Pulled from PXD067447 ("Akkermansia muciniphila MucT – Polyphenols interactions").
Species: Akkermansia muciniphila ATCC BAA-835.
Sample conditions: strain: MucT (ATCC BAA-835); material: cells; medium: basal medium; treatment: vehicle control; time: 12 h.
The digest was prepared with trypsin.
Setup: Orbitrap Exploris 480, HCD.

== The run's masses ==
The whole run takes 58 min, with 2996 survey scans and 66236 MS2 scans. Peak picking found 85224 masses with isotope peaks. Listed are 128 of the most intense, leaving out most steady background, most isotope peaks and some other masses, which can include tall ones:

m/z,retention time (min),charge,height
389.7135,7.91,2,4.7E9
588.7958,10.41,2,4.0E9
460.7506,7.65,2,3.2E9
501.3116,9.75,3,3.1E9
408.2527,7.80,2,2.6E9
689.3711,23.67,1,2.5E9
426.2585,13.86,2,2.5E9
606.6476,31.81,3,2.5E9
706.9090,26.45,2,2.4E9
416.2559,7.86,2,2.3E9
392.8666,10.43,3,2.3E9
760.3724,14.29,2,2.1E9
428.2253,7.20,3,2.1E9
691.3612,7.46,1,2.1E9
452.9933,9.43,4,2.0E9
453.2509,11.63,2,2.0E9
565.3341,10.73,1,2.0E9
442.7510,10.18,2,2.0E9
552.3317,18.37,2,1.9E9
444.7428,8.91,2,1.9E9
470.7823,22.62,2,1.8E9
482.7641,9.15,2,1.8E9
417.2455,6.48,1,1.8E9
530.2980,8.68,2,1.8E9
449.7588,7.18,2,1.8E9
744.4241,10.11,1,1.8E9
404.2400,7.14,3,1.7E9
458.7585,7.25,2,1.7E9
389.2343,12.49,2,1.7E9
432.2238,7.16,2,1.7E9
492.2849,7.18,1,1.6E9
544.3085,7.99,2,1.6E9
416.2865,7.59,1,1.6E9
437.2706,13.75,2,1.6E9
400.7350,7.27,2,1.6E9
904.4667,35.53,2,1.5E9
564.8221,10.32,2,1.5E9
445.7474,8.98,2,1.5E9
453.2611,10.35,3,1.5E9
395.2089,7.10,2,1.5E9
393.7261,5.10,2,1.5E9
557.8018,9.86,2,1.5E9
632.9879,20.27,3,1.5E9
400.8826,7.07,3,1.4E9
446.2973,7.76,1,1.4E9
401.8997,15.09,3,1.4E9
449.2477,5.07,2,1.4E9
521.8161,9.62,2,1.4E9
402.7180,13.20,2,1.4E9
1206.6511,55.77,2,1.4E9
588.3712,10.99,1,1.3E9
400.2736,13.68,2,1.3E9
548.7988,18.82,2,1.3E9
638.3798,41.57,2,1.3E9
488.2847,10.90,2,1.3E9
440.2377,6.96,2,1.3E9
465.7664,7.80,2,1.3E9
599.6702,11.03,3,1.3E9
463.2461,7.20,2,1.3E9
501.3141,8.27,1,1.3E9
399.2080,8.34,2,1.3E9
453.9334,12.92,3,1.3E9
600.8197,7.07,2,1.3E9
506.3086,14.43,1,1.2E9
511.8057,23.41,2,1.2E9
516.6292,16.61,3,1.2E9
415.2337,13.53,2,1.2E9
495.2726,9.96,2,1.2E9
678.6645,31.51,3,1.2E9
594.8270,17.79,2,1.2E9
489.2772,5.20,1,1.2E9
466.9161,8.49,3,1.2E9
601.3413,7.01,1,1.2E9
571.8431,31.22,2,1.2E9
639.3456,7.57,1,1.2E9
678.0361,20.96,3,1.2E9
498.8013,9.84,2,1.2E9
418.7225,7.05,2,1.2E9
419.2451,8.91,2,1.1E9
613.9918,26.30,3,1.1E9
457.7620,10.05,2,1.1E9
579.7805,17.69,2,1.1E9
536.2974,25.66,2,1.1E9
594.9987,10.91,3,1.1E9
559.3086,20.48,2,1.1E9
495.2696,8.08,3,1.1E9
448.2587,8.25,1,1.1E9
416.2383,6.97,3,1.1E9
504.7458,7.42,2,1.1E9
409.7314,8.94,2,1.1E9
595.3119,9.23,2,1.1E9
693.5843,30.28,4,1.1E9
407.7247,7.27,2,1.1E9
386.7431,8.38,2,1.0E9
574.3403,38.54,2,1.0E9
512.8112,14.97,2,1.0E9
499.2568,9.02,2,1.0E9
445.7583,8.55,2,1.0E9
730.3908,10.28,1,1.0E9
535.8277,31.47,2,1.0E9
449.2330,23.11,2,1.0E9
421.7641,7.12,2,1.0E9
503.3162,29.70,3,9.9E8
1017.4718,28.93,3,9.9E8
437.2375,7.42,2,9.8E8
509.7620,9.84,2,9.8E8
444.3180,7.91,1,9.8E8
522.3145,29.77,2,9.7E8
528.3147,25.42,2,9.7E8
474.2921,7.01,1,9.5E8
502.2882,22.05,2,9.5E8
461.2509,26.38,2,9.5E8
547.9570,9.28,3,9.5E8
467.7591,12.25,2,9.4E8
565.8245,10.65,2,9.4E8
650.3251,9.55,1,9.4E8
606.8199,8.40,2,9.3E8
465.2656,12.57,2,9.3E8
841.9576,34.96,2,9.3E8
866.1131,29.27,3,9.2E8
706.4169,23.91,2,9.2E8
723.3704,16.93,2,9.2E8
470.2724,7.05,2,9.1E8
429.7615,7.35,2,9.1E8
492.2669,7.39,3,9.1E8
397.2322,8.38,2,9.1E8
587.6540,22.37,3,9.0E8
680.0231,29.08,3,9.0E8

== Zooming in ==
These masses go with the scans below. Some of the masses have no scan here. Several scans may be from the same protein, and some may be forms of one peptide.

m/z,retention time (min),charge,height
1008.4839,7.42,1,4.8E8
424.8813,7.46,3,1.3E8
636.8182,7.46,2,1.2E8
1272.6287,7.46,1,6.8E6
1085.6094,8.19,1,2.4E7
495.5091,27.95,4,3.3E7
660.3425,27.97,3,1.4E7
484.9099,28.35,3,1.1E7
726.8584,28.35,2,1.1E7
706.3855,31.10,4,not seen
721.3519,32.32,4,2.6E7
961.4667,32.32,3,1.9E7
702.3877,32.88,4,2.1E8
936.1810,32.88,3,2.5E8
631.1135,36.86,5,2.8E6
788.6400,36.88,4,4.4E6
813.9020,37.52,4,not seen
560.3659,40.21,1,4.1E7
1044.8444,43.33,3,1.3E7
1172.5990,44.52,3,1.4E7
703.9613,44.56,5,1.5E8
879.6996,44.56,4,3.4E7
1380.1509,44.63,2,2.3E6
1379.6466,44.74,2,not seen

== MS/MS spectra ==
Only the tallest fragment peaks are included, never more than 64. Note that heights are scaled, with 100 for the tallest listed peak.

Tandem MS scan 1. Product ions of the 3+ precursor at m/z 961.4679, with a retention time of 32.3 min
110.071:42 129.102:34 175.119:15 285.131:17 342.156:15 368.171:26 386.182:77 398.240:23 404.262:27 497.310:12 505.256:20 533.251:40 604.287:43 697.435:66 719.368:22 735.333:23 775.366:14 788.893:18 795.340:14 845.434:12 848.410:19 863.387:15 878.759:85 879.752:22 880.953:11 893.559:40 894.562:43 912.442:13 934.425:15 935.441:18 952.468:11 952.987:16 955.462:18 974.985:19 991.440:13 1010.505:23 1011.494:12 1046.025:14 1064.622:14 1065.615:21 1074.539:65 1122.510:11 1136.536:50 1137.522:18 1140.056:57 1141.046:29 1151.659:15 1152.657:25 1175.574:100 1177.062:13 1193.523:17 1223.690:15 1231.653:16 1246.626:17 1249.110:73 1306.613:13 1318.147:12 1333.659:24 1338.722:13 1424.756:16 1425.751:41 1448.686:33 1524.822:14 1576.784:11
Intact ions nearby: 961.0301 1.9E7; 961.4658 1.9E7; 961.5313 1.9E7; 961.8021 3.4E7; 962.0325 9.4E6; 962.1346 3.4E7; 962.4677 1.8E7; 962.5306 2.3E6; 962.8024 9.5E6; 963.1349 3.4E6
Leading candidate: FTHFAMGAAGMALKDSGLDLEAEDKTR
ID confidence: secure
From: 3-oxoacyl-[acyl-carrier-protein] synthase 2 (Amuc_1327, B2UKM8)
Ions assigned: 175.119 = y1, 404.262 = y3, 719.368 = y6, 848.410 = y7, 1246.626 = y11, 1333.659 = y12, 1448.686 = y13, 1576.784 = y14, 788.893 = y14(2+), 845.434 = y15(2+), 880.953 = y16(2+), 974.985 = y18(2+), 1010.505 = y19(2+), 1046.025 = y20(2+), 1074.539 = y21(2+), 1140.056 = y22(2+), 1175.574 = y23(2+), 1249.110 = y24(2+), 878.759 = y25(3+), 912.442 = y26(3+), 386.182 = b3, 533.251 = b4, 604.287 = b5, 735.333 = b6, 368.171 = b6(2+), 863.387 = b8, 934.425 = b9, 991.440 = b10, 1193.523 = b12, 1306.613 = b13, 775.366 = b15(2+), 505.256 = a4, 955.462 = precursor-H2O(3+), 110.071 = H immonium
Probable second peptide in the scan: VGIQVSDASGNPVPLAQLR (2+), giving 398.240 = b4, 497.310 = b5, 697.435 = y6, 893.559 = y8, 1064.622 = y10, 1151.659 = y11, 1424.756 = y14

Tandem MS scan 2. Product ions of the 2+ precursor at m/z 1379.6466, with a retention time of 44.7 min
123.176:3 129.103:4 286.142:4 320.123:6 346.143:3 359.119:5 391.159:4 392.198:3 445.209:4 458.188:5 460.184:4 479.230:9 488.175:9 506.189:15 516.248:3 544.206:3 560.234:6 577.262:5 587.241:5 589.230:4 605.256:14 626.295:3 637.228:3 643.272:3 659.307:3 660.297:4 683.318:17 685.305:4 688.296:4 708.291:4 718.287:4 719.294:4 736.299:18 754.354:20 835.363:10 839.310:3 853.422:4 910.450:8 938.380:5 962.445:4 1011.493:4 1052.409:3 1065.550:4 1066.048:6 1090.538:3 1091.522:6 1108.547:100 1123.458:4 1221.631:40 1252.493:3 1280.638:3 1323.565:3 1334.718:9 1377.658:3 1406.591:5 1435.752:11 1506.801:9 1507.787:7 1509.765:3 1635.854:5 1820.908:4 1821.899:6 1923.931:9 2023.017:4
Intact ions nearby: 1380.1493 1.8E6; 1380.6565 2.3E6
Leading candidate: FGDADVMVCGGAEATILPTGVAGFSNMK
ID confidence: secure
From: 3-oxoacyl-[acyl-carrier-protein] synthase 2 (Amuc_1327, B2UKM8)
Ions assigned: 392.198 = y3, 479.230 = y4, 626.295 = y5, 683.318 = y6, 754.354 = y7, 853.422 = y8, 910.450 = y9, 1011.493 = y10, 1108.547 = y11, 1221.631 = y12, 1334.718 = y13, 1435.752 = y14, 1506.801 = y15, 1635.854 = y16, 1820.908 = y19, 1923.931 = y20, 2023.017 = y21, 320.123 = b3, 391.159 = b4, 506.189 = b5, 605.256 = b6, 736.299 = b7, 835.363 = b8, 938.380 = b9, 1052.409 = b11, 1123.458 = b12, 1252.493 = b13, 129.103 = y1-H2O, 1090.538 = y11-H2O, 1091.522 = y11-NH3, 488.175 = b5-H2O, 587.241 = b6-H2O, 718.287 = b7-H2O, 1406.591 = b15-H2O, 577.262 = a6, 286.142 = ADV internal, 346.143 = DVM internal, 359.119 = GDAD internal, 445.209 = DVMV internal, 1821.899 = y19 isotope

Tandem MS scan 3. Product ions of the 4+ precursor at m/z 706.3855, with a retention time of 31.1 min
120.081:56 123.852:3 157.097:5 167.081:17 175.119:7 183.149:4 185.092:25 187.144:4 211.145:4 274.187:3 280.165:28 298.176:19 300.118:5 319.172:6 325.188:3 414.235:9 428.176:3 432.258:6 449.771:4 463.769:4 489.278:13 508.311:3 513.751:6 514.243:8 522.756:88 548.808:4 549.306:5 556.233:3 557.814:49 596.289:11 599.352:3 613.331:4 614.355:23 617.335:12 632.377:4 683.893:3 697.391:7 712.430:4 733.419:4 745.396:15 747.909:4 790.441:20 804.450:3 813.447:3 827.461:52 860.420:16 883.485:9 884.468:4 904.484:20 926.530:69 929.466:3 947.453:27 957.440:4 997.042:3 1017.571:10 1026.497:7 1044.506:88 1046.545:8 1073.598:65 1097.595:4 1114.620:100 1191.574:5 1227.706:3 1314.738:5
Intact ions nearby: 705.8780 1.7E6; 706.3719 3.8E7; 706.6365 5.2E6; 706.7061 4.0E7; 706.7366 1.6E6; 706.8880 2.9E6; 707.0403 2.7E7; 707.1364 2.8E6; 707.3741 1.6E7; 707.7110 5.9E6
Leading candidate: IGVM[+15.9949]VGSGIGGLGTLESQHATLLSKGPAR
ID confidence: uncertain
From: 3-oxoacyl-[acyl-carrier-protein] synthase 2 (Amuc_1327, B2UKM8), if the peptide is right
Ions assigned: 175.119 = y1, 747.909 = y14(2+), 804.450 = y15(2+), 883.485 = y17(2+), 997.042 = y20(2+), 1073.598 = y22-NH3(2+)
Probable second peptide in the scan: TIDRIIDVFPSDQQSQVR (3+), giving 274.187 = y2, 489.278 = y4, 599.352 = b5, 617.335 = y5, 745.396 = y6, 827.461 = b7, 860.420 = y7, 926.530 = b8, 947.453 = y8, 1044.506 = y9, 1191.574 = y10

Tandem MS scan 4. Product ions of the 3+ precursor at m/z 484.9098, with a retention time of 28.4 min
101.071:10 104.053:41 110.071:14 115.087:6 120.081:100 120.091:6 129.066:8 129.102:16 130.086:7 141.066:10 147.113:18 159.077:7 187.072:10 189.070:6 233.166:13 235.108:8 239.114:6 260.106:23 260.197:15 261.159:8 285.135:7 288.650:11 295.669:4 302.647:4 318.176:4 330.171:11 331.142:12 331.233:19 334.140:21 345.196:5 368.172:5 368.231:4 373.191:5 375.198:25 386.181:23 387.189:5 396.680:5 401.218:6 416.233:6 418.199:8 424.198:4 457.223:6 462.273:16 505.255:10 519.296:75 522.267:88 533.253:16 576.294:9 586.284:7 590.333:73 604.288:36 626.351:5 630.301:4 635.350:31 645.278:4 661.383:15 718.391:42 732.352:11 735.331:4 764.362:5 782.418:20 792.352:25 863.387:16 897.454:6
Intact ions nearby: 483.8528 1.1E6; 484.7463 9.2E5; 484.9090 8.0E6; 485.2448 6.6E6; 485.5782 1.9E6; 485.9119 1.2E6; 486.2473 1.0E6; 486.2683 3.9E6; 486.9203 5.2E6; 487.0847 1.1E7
Against scan 1, the neutral mass is about 1429.67 Da lighter. Shared peaks include that scan's b3, b4, b5, b6, b6(2+) and b8. Shifted by that mass, divided by the ion's charge: that scan's y14 to 147.113 (y1 here), y19(2+) to 295.669 (y6(2+) here).
Leading candidate: FTHFAMGAAGMALK
ID confidence: secure
From: 3-oxoacyl-[acyl-carrier-protein] synthase 2 (Amuc_1327, B2UKM8)
Ions assigned: 147.113 = y1, 260.197 = y2, 331.233 = y3, 462.273 = y4, 519.296 = y5, 590.333 = y6, 295.669 = y6(2+), 661.383 = y7, 718.391 = y8, 386.181 = b3, 533.253 = b4, 604.288 = b5, 302.647 = b5(2+), 735.331 = b6, 368.172 = b6(2+), 792.352 = b7, 396.680 = b7(2+), 863.387 = b8, 129.102 = y1-H2O, 130.086 = y1-NH3, 586.284 = b5-H2O, 505.255 = a4, 576.294 = a5, 101.071 = GA-CO internal, 129.066 = GA internal, 189.070 = MG internal, 239.114 = TH internal, 260.106 = AMG internal, 285.135 = HF internal, 331.142 = AMGA internal, 373.191 = GMAL internal, 457.223 = THFA internal, 104.053 = M immonium, 110.071 = H immonium, 120.081 = F immonium

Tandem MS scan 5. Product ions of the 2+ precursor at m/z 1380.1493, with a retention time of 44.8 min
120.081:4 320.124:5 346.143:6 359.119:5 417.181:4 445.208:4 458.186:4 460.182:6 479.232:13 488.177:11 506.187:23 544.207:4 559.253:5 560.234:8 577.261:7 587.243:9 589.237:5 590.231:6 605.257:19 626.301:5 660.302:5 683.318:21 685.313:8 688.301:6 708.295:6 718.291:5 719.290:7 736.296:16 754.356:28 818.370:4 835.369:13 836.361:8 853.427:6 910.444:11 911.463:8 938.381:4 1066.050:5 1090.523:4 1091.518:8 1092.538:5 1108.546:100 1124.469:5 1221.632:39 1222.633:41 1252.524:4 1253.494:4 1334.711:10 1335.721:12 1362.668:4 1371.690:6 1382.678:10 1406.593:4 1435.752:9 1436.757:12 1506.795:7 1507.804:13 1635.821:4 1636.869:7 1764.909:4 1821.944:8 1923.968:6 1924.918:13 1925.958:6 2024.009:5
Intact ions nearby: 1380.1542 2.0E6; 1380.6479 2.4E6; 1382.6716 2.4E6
Leading candidate: FGDADVMVCGGAEATILPTGVAGFSNMK selected as M+1
ID confidence: secure
From: 3-oxoacyl-[acyl-carrier-protein] synthase 2 (Amuc_1327, B2UKM8)
Ions assigned: 479.232 = y4, 626.301 = y5, 683.318 = y6, 754.356 = y7, 853.427 = y8, 910.444 = y9, 1108.546 = y11, 1221.632 = y12, 1334.711 = y13, 1435.752 = y14, 1506.795 = y15, 1635.821 = y16, 320.124 = b3, 506.187 = b5, 605.257 = b6, 736.296 = b7, 835.369 = b8, 938.381 = b9, 1090.523 = y11-H2O, 1091.518 = y11-NH3, 488.177 = b5-H2O, 587.243 = b6-H2O, 718.291 = b7-H2O, 1406.593 = b15-H2O, 577.261 = a6, 346.143 = DVM internal, 359.119 = GDAD internal, 417.181 = ADVM internal, 120.081 = F immonium, 719.290 = b7-H2O isotope, 1222.633 = y12 isotope, 1335.721 = y13 isotope, 1436.757 = y14 isotope, 1507.804 = y15 isotope

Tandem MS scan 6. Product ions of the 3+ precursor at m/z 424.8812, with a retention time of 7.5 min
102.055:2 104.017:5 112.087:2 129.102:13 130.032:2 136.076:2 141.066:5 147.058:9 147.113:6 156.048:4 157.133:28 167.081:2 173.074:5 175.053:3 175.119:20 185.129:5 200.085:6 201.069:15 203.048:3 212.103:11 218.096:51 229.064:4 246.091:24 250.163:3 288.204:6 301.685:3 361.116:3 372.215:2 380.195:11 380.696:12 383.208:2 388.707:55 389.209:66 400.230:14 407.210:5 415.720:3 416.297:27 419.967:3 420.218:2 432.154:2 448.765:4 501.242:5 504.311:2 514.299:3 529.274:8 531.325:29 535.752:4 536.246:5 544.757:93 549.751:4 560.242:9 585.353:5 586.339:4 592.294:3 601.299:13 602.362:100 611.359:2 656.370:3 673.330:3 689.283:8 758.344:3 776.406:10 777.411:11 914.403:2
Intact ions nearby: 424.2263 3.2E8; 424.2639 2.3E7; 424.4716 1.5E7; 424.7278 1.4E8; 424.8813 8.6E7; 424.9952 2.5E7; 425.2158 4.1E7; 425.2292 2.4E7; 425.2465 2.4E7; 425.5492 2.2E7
Leading candidate: ALSSRNDEPQR
ID confidence: secure
From: 3-oxoacyl-[acyl-carrier-protein] synthase 2 (Amuc_1327, B2UKM8)
Ions assigned: 175.119 = y1, 400.230 = y3, 529.274 = y4, 758.344 = y6, 501.242 = y8(2+), 544.757 = y9(2+), 601.299 = y10(2+), 185.129 = b2, 383.208 = y3-NH3, 535.752 = y9-H2O(2+), 536.246 = y9-NH3(2+), 592.294 = y10-H2O(2+), 157.133 = a2, 102.055 = E immonium, 112.087 = R-NH3 immonium

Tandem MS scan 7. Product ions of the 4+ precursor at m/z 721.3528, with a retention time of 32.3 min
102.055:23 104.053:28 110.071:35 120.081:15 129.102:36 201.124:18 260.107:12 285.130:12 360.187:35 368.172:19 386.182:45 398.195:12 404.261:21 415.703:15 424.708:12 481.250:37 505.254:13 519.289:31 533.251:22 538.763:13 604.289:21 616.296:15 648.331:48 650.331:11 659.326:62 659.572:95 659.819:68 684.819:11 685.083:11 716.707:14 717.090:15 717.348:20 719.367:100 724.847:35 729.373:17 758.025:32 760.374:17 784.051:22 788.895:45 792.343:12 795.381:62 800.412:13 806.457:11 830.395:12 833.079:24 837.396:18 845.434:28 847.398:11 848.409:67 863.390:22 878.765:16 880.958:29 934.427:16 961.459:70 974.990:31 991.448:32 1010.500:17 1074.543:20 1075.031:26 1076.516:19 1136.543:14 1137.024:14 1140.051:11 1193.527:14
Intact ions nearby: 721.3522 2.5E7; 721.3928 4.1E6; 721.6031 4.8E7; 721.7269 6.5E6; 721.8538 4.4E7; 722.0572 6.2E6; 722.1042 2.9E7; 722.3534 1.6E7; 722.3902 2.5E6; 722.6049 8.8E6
The same neutral mass as scan 1, in a different charge state and at about the same time. Recurring here: scan 1's y14(2+), y15(2+), y16(2+), y18(2+), y19(2+), y21(2+), y22(2+) and y25(3+).
Leading candidate: FTHFAMGAAGMALKDSGLDLEAEDKTR
ID confidence: secure
From: 3-oxoacyl-[acyl-carrier-protein] synthase 2 (Amuc_1327, B2UKM8)
Ions assigned: 404.261 = y3, 519.289 = y4, 648.331 = y5, 719.367 = y6, 360.187 = y6(2+), 848.409 = y7, 424.708 = y7(2+), 481.250 = y8(2+), 1076.516 = y9, 538.763 = y9(2+), 724.847 = y13(2+), 788.895 = y14(2+), 845.434 = y15(2+), 880.958 = y16(2+), 974.990 = y18(2+), 650.331 = y18(3+), 1010.500 = y19(2+), 1074.543 = y21(2+), 1140.051 = y22(2+), 760.374 = y22(3+), 784.051 = y23(3+), 833.079 = y24(3+), 878.765 = y25(3+), 659.326 = y25(4+), 386.182 = b3, 533.251 = b4, 604.289 = b5, 368.172 = b6(2+), 792.343 = b7, 863.390 = b8, 934.427 = b9, 991.448 = b10, 1193.527 = b12, 847.398 = b17(2+), 961.459 = b19(2+), 830.395 = y7-H2O, 415.703 = y7-H2O(2+), 505.254 = a4, 717.090 = precursor-NH3(4+), 260.107 = AMG internal, 102.055 = E immonium, 104.053 = M immonium, 110.071 = H immonium, 120.081 = F immonium, 659.572 = y25(4+) isotope, 659.819 = y25(4+) 2nd isotope

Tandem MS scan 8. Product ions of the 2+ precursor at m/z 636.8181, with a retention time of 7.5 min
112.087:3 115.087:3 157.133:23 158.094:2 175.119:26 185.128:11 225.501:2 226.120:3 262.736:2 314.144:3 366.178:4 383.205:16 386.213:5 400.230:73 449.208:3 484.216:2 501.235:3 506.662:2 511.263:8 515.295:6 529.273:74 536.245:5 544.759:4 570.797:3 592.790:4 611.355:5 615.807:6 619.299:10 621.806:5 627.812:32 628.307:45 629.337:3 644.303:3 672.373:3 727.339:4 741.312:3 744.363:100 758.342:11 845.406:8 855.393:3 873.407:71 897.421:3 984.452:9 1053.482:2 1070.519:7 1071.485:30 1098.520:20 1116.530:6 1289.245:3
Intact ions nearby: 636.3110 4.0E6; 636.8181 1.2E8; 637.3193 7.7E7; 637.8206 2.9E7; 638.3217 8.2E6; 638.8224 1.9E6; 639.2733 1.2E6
Same neutral mass as scan 6, in a different charge state and at about the same time. The peaks in common include that scan's b2, y1, y3, y4, y6 and y9(2+).
Leading candidate: ALSSRNDEPQR
ID confidence: secure
From: 3-oxoacyl-[acyl-carrier-protein] synthase 2 (Amuc_1327, B2UKM8)
Ions assigned: 175.119 = y1, 400.230 = y3, 529.273 = y4, 644.303 = y5, 758.342 = y6, 544.759 = y9(2+), 185.128 = b2, 515.295 = b5, 629.337 = b6, 744.363 = b7, 873.407 = b8, 1098.520 = b10, 158.094 = y1-NH3, 383.205 = y3-NH3, 511.263 = y4-H2O, 314.144 = y5-NH3(2+), 741.312 = y6-NH3, 897.421 = y7-NH3, 449.208 = y7-NH3(2+), 984.452 = y8-NH3, 1071.485 = y9-NH3, 536.245 = y9-NH3(2+), 592.790 = y10-NH3(2+), 727.339 = b7-NH3, 855.393 = b8-H2O, 157.133 = a2, 845.406 = a8, 1070.519 = a10, 627.812 = precursor-H2O(2+), 628.307 = precursor-NH3(2+), 226.120 = PQ internal, 112.087 = R-NH3 immonium

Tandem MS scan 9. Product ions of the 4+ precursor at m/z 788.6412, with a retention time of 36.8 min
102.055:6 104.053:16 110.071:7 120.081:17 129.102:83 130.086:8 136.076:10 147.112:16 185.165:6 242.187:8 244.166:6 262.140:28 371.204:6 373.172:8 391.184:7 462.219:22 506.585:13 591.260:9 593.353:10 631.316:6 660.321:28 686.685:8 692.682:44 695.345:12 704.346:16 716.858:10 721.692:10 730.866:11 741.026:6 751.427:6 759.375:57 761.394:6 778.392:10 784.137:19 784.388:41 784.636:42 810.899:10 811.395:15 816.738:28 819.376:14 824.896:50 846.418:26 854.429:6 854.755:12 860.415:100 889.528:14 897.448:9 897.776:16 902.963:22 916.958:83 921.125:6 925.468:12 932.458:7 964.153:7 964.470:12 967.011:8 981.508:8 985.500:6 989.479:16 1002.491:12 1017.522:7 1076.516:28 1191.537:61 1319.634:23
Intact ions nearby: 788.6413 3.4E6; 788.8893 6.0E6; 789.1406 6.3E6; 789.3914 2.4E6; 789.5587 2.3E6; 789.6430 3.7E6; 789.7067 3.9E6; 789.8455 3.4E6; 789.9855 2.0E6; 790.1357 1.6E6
Leading candidate: RVDRFTHFAMGAAGMALKDSGLDLEAEDK
ID confidence: secure
From: 3-oxoacyl-[acyl-carrier-protein] synthase 2 (Amuc_1327, B2UKM8)
Ions assigned: 147.112 = y1, 262.140 = y2, 391.184 = y3, 462.219 = y4, 591.260 = y5, 704.346 = y6, 819.376 = y7, 932.458 = y8, 989.479 = y9, 1076.516 = y10, 1191.537 = y11, 1319.634 = y12, 660.321 = y12(2+), 716.858 = y13(2+), 846.418 = y16(2+), 371.204 = b3, 631.316 = b10(2+), 695.345 = b12(2+), 730.866 = b13(2+), 759.375 = b14(2+), 506.585 = b14(3+), 824.896 = b15(2+), 860.415 = b16(2+), 916.958 = b17(2+), 692.682 = b19(3+), 721.692 = b20(3+), 778.392 = b22(3+), 816.738 = b23(3+), 854.429 = b24(3+), 897.448 = b25(3+), 921.125 = b26(3+), 1002.491 = b28(3+), 129.102 = y1-H2O, 130.086 = y1-NH3, 373.172 = y3-H2O, 120.081 = b2-NH3(2+), 784.137 = precursor-H2O(4+), 784.388 = precursor-NH3(4+), 242.187 = LK internal, 102.055 = E immonium, 104.053 = M immonium, 110.071 = H immonium, 784.636 = precursor-NH3(4+) isotope, 897.776 = b25(3+) isotope

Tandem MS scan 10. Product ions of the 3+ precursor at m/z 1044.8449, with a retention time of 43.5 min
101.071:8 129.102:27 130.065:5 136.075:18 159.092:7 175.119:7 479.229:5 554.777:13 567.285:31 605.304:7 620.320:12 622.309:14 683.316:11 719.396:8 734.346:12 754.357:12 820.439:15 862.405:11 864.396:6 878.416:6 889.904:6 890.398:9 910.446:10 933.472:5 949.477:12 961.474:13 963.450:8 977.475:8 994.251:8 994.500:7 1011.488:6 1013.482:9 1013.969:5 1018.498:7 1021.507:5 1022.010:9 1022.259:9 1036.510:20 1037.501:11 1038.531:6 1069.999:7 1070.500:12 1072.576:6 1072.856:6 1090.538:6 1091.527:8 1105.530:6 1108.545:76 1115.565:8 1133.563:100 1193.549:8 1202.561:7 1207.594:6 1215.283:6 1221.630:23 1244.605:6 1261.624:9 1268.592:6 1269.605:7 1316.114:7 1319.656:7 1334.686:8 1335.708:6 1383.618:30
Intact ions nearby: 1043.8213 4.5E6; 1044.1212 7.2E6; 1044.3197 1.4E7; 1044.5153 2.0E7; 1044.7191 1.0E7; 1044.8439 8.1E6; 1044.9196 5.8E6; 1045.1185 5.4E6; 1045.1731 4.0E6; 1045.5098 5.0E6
Leading candidate: IMKFGDADVMVCGGAEATILPTGVAGFSNMK selected as M+2
ID confidence: probable
From: 3-oxoacyl-[acyl-carrier-protein] synthase 2 (Amuc_1327, B2UKM8)
Ions assigned: 479.229 = y4, 683.316 = y6, 754.357 = y7, 910.446 = y9, 1011.488 = y10, 1108.545 = y11, 554.777 = y11(2+), 1221.630 = y12, 878.416 = b8, 977.475 = b9, 1207.594 = b11, 129.102 = y1-H2O, 1090.538 = y11-H2O, 1091.527 = y11-NH3, 1268.592 = y26-H2O(2+), 889.904 = b18-H2O(2+), 890.398 = b18-NH3(2+), 1244.605 = b26-NH3(2+), 949.477 = a9

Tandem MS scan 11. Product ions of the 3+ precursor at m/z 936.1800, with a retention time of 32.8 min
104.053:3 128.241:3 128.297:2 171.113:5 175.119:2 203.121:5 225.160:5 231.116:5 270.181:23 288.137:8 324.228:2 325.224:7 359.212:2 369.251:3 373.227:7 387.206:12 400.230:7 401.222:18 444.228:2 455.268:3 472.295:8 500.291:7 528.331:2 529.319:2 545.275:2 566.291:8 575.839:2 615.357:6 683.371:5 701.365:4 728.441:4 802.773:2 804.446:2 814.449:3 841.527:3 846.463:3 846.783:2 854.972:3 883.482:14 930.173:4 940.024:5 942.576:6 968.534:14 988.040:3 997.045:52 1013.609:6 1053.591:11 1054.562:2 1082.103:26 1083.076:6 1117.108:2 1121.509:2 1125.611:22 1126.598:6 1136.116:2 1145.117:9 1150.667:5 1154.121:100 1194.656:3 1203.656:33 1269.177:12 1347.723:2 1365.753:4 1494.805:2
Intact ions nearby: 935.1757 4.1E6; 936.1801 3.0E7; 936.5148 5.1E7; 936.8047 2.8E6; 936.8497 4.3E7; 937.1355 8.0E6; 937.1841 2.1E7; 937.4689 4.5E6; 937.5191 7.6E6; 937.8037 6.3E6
Leading candidate: IGVMVGSGIGGLGTLESQHATLLSKGPAR
ID confidence: secure
From: 3-oxoacyl-[acyl-carrier-protein] synthase 2 (Amuc_1327, B2UKM8)
Ions assigned: 175.119 = y1, 400.230 = y4, 615.357 = y6, 728.441 = y7, 841.527 = y8, 942.576 = y9, 1013.609 = y10, 1150.667 = y11, 575.839 = y11(2+), 1365.753 = y13, 1494.805 = y14, 804.446 = y15(2+), 854.972 = y16(2+), 883.482 = y17(2+), 940.024 = y18(2+), 968.534 = y19(2+), 997.045 = y20(2+), 1053.591 = y21(2+), 1082.103 = y22(2+), 1125.611 = y23(2+), 1154.121 = y24(2+), 1203.656 = y25(2+), 1269.177 = y26(2+), 171.113 = b2, 270.181 = b3, 401.222 = b4, 500.291 = b5, 701.365 = b8, 814.449 = b9, 846.463 = y16-NH3(2+), 988.040 = y20-H2O(2+), 1117.108 = y23-NH3(2+), 1145.117 = y24-H2O(2+), 1194.656 = y25-H2O(2+), 373.227 = a4, 472.295 = a5, 930.173 = precursor-H2O(3+), 203.121 = VM-CO internal, 231.116 = VM internal, 288.137 = GVM internal, 387.206 = GVMV internal, 104.053 = M immonium

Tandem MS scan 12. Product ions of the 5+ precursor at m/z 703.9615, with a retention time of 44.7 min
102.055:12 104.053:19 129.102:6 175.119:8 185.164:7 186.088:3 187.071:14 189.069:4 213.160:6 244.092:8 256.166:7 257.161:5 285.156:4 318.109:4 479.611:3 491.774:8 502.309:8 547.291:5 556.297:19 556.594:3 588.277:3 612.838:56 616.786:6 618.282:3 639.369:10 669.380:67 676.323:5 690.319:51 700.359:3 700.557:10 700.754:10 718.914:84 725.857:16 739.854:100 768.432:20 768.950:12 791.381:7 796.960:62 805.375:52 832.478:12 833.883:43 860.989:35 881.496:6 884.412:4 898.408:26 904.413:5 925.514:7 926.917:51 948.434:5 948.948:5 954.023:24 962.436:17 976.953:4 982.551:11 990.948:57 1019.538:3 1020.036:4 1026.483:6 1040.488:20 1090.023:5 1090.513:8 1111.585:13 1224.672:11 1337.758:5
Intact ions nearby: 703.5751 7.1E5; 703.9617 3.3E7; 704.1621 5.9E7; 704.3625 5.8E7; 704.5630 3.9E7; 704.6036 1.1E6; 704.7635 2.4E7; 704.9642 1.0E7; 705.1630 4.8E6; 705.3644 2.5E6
Leading candidate: ASRPYDVDRDGFVMGEGAGVVILETLEHAQKR
ID confidence: secure
From: 3-oxoacyl-[acyl-carrier-protein] synthase 2 (Amuc_1327, B2UKM8)
Ions assigned: 175.119 = y1, 502.309 = y4, 639.369 = y5, 881.496 = y7, 982.551 = y8, 491.774 = y8(2+), 1111.585 = y9, 556.297 = y9(2+), 1224.672 = y10, 612.838 = y10(2+), 1337.758 = y11, 669.380 = y11(2+), 718.914 = y12(2+), 479.611 = y12(3+), 796.960 = y14(2+), 832.478 = y15(2+), 860.989 = y16(2+), 925.514 = y17(2+), 954.023 = y18(2+), 1019.538 = y19(2+), 690.319 = b6, 904.413 = b8, 588.277 = b10(2+), 616.786 = b11(2+), 739.854 = b13(2+), 805.375 = b14(2+), 833.883 = b15(2+), 898.408 = b16(2+), 926.917 = b17(2+), 618.282 = b17(3+), 962.436 = b18(2+), 990.948 = b19(2+), 1040.488 = b20(2+), 1090.023 = b21(2+), 547.291 = y9-H2O(2+), 700.359 = precursor-H2O(5+), 700.557 = precursor-NH3(5+), 185.164 = VI-CO internal, 186.088 = GAG internal, 187.071 = GE internal, 189.069 = MG internal, 213.160 = VI internal, 244.092 = GEG internal, 256.166 = GVV internal, 257.161 = QK internal, 285.156 = GAGV internal, 318.109 = MGE internal, 102.055 = E immonium, 104.053 = M immonium, 700.754 = precursor-NH3(5+) isotope, 1020.036 = y19(2+) isotope

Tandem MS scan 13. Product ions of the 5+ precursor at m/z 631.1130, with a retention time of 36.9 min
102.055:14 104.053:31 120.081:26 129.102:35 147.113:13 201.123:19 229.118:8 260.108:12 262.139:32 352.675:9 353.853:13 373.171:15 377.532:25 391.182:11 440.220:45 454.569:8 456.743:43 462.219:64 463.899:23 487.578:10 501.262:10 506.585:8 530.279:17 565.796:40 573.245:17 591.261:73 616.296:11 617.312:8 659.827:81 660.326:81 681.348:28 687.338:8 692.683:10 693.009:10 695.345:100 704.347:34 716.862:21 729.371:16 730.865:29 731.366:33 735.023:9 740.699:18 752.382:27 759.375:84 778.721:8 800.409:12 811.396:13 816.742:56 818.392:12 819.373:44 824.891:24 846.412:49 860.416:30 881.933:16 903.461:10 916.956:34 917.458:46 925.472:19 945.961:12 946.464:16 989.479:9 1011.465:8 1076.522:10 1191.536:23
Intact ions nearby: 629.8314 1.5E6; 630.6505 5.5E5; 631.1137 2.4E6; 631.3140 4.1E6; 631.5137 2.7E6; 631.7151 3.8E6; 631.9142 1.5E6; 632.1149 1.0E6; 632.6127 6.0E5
The same neutral mass as scan 9, at another charge and at about the same time. The peaks in common include scan 9's y5, y6, y7, y9, y11, y12(2+), y13(2+) and y16(2+).
Leading candidate: RVDRFTHFAMGAAGMALKDSGLDLEAEDK
ID confidence: secure
From: 3-oxoacyl-[acyl-carrier-protein] synthase 2 (Amuc_1327, B2UKM8)
Ions assigned: 147.113 = y1, 262.139 = y2, 391.182 = y3, 462.219 = y4, 591.261 = y5, 704.347 = y6, 352.675 = y6(2+), 819.373 = y7, 989.479 = y9, 1191.536 = y11, 660.326 = y12(2+), 716.862 = y13(2+), 752.382 = y14(2+), 846.412 = y16(2+), 881.933 = y17(2+), 917.458 = y18(2+), 945.961 = y19(2+), 456.743 = b7(2+), 530.279 = b8(2+), 353.853 = b8(3+), 565.796 = b9(2+), 377.532 = b9(3+), 659.827 = b11(2+), 440.220 = b11(3+), 695.345 = b12(2+), 463.899 = b12(3+), 730.865 = b13(2+), 487.578 = b13(3+), 759.375 = b14(2+), 506.585 = b14(3+), 824.891 = b15(2+), 860.416 = b16(2+), 916.956 = b17(2+), 692.683 = b19(3+), 740.699 = b21(3+), 816.742 = b23(3+), 129.102 = y1-H2O, 373.171 = y3-H2O, 573.245 = y5-H2O, 120.081 = b2-NH3(2+), 201.123 = LD-CO internal, 229.118 = LD internal, 260.108 = AMG internal, 102.055 = E immonium, 104.053 = M immonium, 731.366 = b13(2+) isotope, 946.464 = y19(2+) isotope

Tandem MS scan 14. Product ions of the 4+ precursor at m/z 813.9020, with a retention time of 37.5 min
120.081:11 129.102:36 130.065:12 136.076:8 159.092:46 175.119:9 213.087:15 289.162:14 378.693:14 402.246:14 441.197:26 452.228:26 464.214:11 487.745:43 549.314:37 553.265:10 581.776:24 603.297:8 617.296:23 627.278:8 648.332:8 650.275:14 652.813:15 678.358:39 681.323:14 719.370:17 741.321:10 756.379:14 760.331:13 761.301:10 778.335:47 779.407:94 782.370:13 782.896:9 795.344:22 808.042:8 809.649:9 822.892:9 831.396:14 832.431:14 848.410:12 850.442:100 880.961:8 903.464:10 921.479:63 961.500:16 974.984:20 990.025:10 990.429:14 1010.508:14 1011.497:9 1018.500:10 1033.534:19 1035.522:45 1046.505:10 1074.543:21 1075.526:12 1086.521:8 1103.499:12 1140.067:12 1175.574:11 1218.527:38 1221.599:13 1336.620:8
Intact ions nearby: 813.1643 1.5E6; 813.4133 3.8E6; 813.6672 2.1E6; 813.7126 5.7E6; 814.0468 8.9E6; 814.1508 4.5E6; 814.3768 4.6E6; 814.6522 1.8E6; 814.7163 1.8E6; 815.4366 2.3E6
Relative to scan 7, this peptide measures about 370.20 Da heavier. Shared peaks include that scan's y5, y6, y7, y16(2+), y18(2+), y19(2+), y21(2+) and y22(2+). Shifted by that mass, divided by the ion's charge: that scan's b3 to 756.379 (b6 here), b6(2+) to 553.265 (b9(2+) here).
Leading candidate: VDRFTHFAMGAAGMALKDSGLDLEAEDKTR
ID confidence: secure
From: 3-oxoacyl-[acyl-carrier-protein] synthase 2 (Amuc_1327, B2UKM8)
Ions assigned: 175.119 = y1, 648.332 = y5, 719.370 = y6, 848.410 = y7, 961.500 = y8, 880.961 = y16(2+), 974.984 = y18(2+), 1010.508 = y19(2+), 1074.543 = y21(2+), 1140.067 = y22(2+), 1175.574 = y23(2+), 756.379 = b6, 378.693 = b6(2+), 452.228 = b7(2+), 487.745 = b8(2+), 553.265 = b9(2+), 581.776 = b10(2+), 617.296 = b11(2+), 652.813 = b12(2+), 681.323 = b13(2+), 782.370 = b15(2+), 831.396 = y7-NH3, 809.649 = precursor-NH3(4+), 120.081 = F immonium
Probable second peptide in the scan: DGKYGEQPDLDWNAATEFINR (3+), giving 289.162 = y2, 402.246 = y3, 464.214 = b4, 549.314 = y4, 650.275 = b6, 678.358 = y5, 778.335 = b7, 779.407 = y6, 850.442 = y7, 921.479 = y8, 1035.522 = y9, 1103.499 = b10, 1218.527 = b11, 1221.599 = y10, 1336.620 = y11

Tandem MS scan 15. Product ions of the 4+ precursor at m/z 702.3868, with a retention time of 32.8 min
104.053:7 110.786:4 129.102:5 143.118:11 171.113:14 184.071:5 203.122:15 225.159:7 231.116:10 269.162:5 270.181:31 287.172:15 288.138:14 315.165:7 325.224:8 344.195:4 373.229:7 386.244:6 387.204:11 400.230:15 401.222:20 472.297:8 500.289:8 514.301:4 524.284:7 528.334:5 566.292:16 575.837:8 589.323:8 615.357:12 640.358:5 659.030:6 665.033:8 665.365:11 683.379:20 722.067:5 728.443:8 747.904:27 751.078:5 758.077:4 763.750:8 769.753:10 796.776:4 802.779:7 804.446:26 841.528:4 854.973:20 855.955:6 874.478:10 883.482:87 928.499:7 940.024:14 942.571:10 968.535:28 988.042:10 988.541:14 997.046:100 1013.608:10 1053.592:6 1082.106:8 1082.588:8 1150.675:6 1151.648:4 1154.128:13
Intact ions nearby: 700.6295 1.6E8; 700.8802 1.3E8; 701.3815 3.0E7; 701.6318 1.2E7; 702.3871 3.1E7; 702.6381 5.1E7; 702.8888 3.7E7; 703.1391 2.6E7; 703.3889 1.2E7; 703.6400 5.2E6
The same neutral mass as scan 11, in a different charge state and at about the same time. Shared peaks include that scan's y16(2+), y17(2+), y18(2+), y19(2+), y20(2+), y21(2+), y22(2+) and y24(2+).
Leading candidate: IGVMVGSGIGGLGTLESQHATLLSKGPAR
ID confidence: secure
From: 3-oxoacyl-[acyl-carrier-protein] synthase 2 (Amuc_1327, B2UKM8)
Ions assigned: 400.230 = y4, 615.357 = y6, 728.443 = y7, 841.528 = y8, 942.571 = y9, 1013.608 = y10, 1150.675 = y11, 575.837 = y11(2+), 683.379 = y13(2+), 747.904 = y14(2+), 804.446 = y15(2+), 854.973 = y16(2+), 883.482 = y17(2+), 589.323 = y17(3+), 940.024 = y18(2+), 968.535 = y19(2+), 997.046 = y20(2+), 665.033 = y20(3+), 1053.592 = y21(2+), 1082.106 = y22(2+), 1154.128 = y24(2+), 769.753 = y24(3+), 802.779 = y25(3+), 171.113 = b2, 270.181 = b3, 401.222 = b4, 500.289 = b5, 928.499 = b11, 874.478 = y17-H2O(2+), 988.042 = y20-H2O(2+), 988.541 = y20-NH3(2+), 143.118 = a2, 373.229 = a4, 472.297 = a5, 203.122 = VM-CO internal, 231.116 = VM internal, 288.138 = GVM internal, 315.165 = GSGI internal, 387.204 = GVMV internal, 104.053 = M immonium, 665.365 = y20(3+) isotope

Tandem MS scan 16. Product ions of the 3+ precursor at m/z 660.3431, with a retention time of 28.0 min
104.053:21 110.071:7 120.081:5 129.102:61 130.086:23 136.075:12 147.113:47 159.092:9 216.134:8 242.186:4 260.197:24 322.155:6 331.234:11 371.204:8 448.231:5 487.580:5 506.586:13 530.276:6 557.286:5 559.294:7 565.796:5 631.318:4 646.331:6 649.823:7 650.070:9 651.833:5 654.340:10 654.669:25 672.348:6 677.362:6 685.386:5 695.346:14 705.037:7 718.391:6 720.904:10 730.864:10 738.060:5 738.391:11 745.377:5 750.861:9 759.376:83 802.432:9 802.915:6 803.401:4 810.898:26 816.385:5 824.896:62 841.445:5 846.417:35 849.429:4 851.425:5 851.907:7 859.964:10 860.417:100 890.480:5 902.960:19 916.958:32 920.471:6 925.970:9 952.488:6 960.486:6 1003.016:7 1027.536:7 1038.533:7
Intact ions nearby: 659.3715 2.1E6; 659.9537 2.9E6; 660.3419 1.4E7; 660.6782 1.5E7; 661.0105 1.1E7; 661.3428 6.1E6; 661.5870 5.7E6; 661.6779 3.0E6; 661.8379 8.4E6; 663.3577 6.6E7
Compared with scan 4, this peptide measures about 526.30 Da heavier. Shared peaks include scan 4's y1, y2, y3 and y8. Shifted by that mass, divided by the ion's charge: that scan's b5(2+) to 565.796 (b9(2+) here), b6(2+) to 631.318 (b10(2+) here).
Leading candidate: RVDRFTHFAMGAAGMALK
ID confidence: secure
From: 3-oxoacyl-[acyl-carrier-protein] synthase 2 (Amuc_1327, B2UKM8)
Ions assigned: 147.113 = y1, 260.197 = y2, 331.234 = y3, 718.391 = y8, 849.429 = y9, 920.471 = y10, 371.204 = b3, 530.276 = b8(2+), 565.796 = b9(2+), 631.318 = b10(2+), 695.346 = b12(2+), 730.864 = b13(2+), 759.376 = b14(2+), 824.896 = b15(2+), 860.417 = b16(2+), 916.958 = b17(2+), 129.102 = y1-H2O, 130.086 = y1-NH3, 242.186 = y2-H2O, 902.960 = y17-H2O(2+), 120.081 = b2-NH3(2+), 448.231 = b7-NH3(2+), 557.286 = b9-NH3(2+), 750.861 = b14-NH3(2+), 816.385 = b15-NH3(2+), 851.907 = b16-NH3(2+), 654.340 = precursor-H2O(3+), 654.669 = precursor-NH3(3+), 104.053 = M immonium, 110.071 = H immonium

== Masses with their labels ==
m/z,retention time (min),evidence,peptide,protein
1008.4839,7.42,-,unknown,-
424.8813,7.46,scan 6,ALSSRNDEPQR,3-oxoacyl-[acyl-carrier-protein] synthase 2 (B2UKM8)
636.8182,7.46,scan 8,ALSSRNDEPQR,3-oxoacyl-[acyl-carrier-protein] synthase 2 (B2UKM8)
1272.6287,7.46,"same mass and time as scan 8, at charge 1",ALSSRNDEPQR,3-oxoacyl-[acyl-carrier-protein] synthase 2 (B2UKM8)
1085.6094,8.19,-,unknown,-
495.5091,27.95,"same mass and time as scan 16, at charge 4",RVDRFTHFAMGAAGMALK,3-oxoacyl-[acyl-carrier-protein] synthase 2 (B2UKM8)
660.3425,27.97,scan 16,RVDRFTHFAMGAAGMALK,3-oxoacyl-[acyl-carrier-protein] synthase 2 (B2UKM8)
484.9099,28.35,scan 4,FTHFAMGAAGMALK,3-oxoacyl-[acyl-carrier-protein] synthase 2 (B2UKM8)
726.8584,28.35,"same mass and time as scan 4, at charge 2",FTHFAMGAAGMALK,3-oxoacyl-[acyl-carrier-protein] synthase 2 (B2UKM8)
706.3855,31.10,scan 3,IGVM[+15.9949]VGSGIGGLGTLESQHATLLSKGPAR (uncertain),"3-oxoacyl-[acyl-carrier-protein] synthase 2 (B2UKM8), if the peptide is right"
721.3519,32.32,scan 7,FTHFAMGAAGMALKDSGLDLEAEDKTR,3-oxoacyl-[acyl-carrier-protein] synthase 2 (B2UKM8)
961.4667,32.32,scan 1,FTHFAMGAAGMALKDSGLDLEAEDKTR,3-oxoacyl-[acyl-carrier-protein] synthase 2 (B2UKM8)
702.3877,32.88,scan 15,IGVMVGSGIGGLGTLESQHATLLSKGPAR,3-oxoacyl-[acyl-carrier-protein] synthase 2 (B2UKM8)
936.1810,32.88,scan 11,IGVMVGSGIGGLGTLESQHATLLSKGPAR,3-oxoacyl-[acyl-carrier-protein] synthase 2 (B2UKM8)
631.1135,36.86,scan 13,RVDRFTHFAMGAAGMALKDSGLDLEAEDK,3-oxoacyl-[acyl-carrier-protein] synthase 2 (B2UKM8)
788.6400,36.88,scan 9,RVDRFTHFAMGAAGMALKDSGLDLEAEDK,3-oxoacyl-[acyl-carrier-protein] synthase 2 (B2UKM8)
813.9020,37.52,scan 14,VDRFTHFAMGAAGMALKDSGLDLEAEDKTR,3-oxoacyl-[acyl-carrier-protein] synthase 2 (B2UKM8)
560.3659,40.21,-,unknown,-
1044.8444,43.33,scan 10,IMKFGDADVMVCGGAEATILPTGVAGFSNMK selected as M+2,3-oxoacyl-[acyl-carrier-protein] synthase 2 (B2UKM8)
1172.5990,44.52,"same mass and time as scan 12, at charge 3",ASRPYDVDRDGFVMGEGAGVVILETLEHAQKR,3-oxoacyl-[acyl-carrier-protein] synthase 2 (B2UKM8)
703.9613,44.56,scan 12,ASRPYDVDRDGFVMGEGAGVVILETLEHAQKR,3-oxoacyl-[acyl-carrier-protein] synthase 2 (B2UKM8)
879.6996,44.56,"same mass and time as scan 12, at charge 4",ASRPYDVDRDGFVMGEGAGVVILETLEHAQKR,3-oxoacyl-[acyl-carrier-protein] synthase 2 (B2UKM8)
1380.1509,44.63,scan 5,FGDADVMVCGGAEATILPTGVAGFSNMK selected as M+1,3-oxoacyl-[acyl-carrier-protein] synthase 2 (B2UKM8)
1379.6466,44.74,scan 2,FGDADVMVCGGAEATILPTGVAGFSNMK,3-oxoacyl-[acyl-carrier-protein] synthase 2 (B2UKM8)

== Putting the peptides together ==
- Scans 1, 2, 4, 5, 6, 7, 8, 9, 10, 11, 12, 13, 14, 15 and 16: 10 peptides of 3-oxoacyl-[acyl-carrier-protein] synthase 2 (Amuc_1327, B2UKM8). These scans cover residues 71-130 and 178-251 of its 415 residues. Scan 3 may belong here too.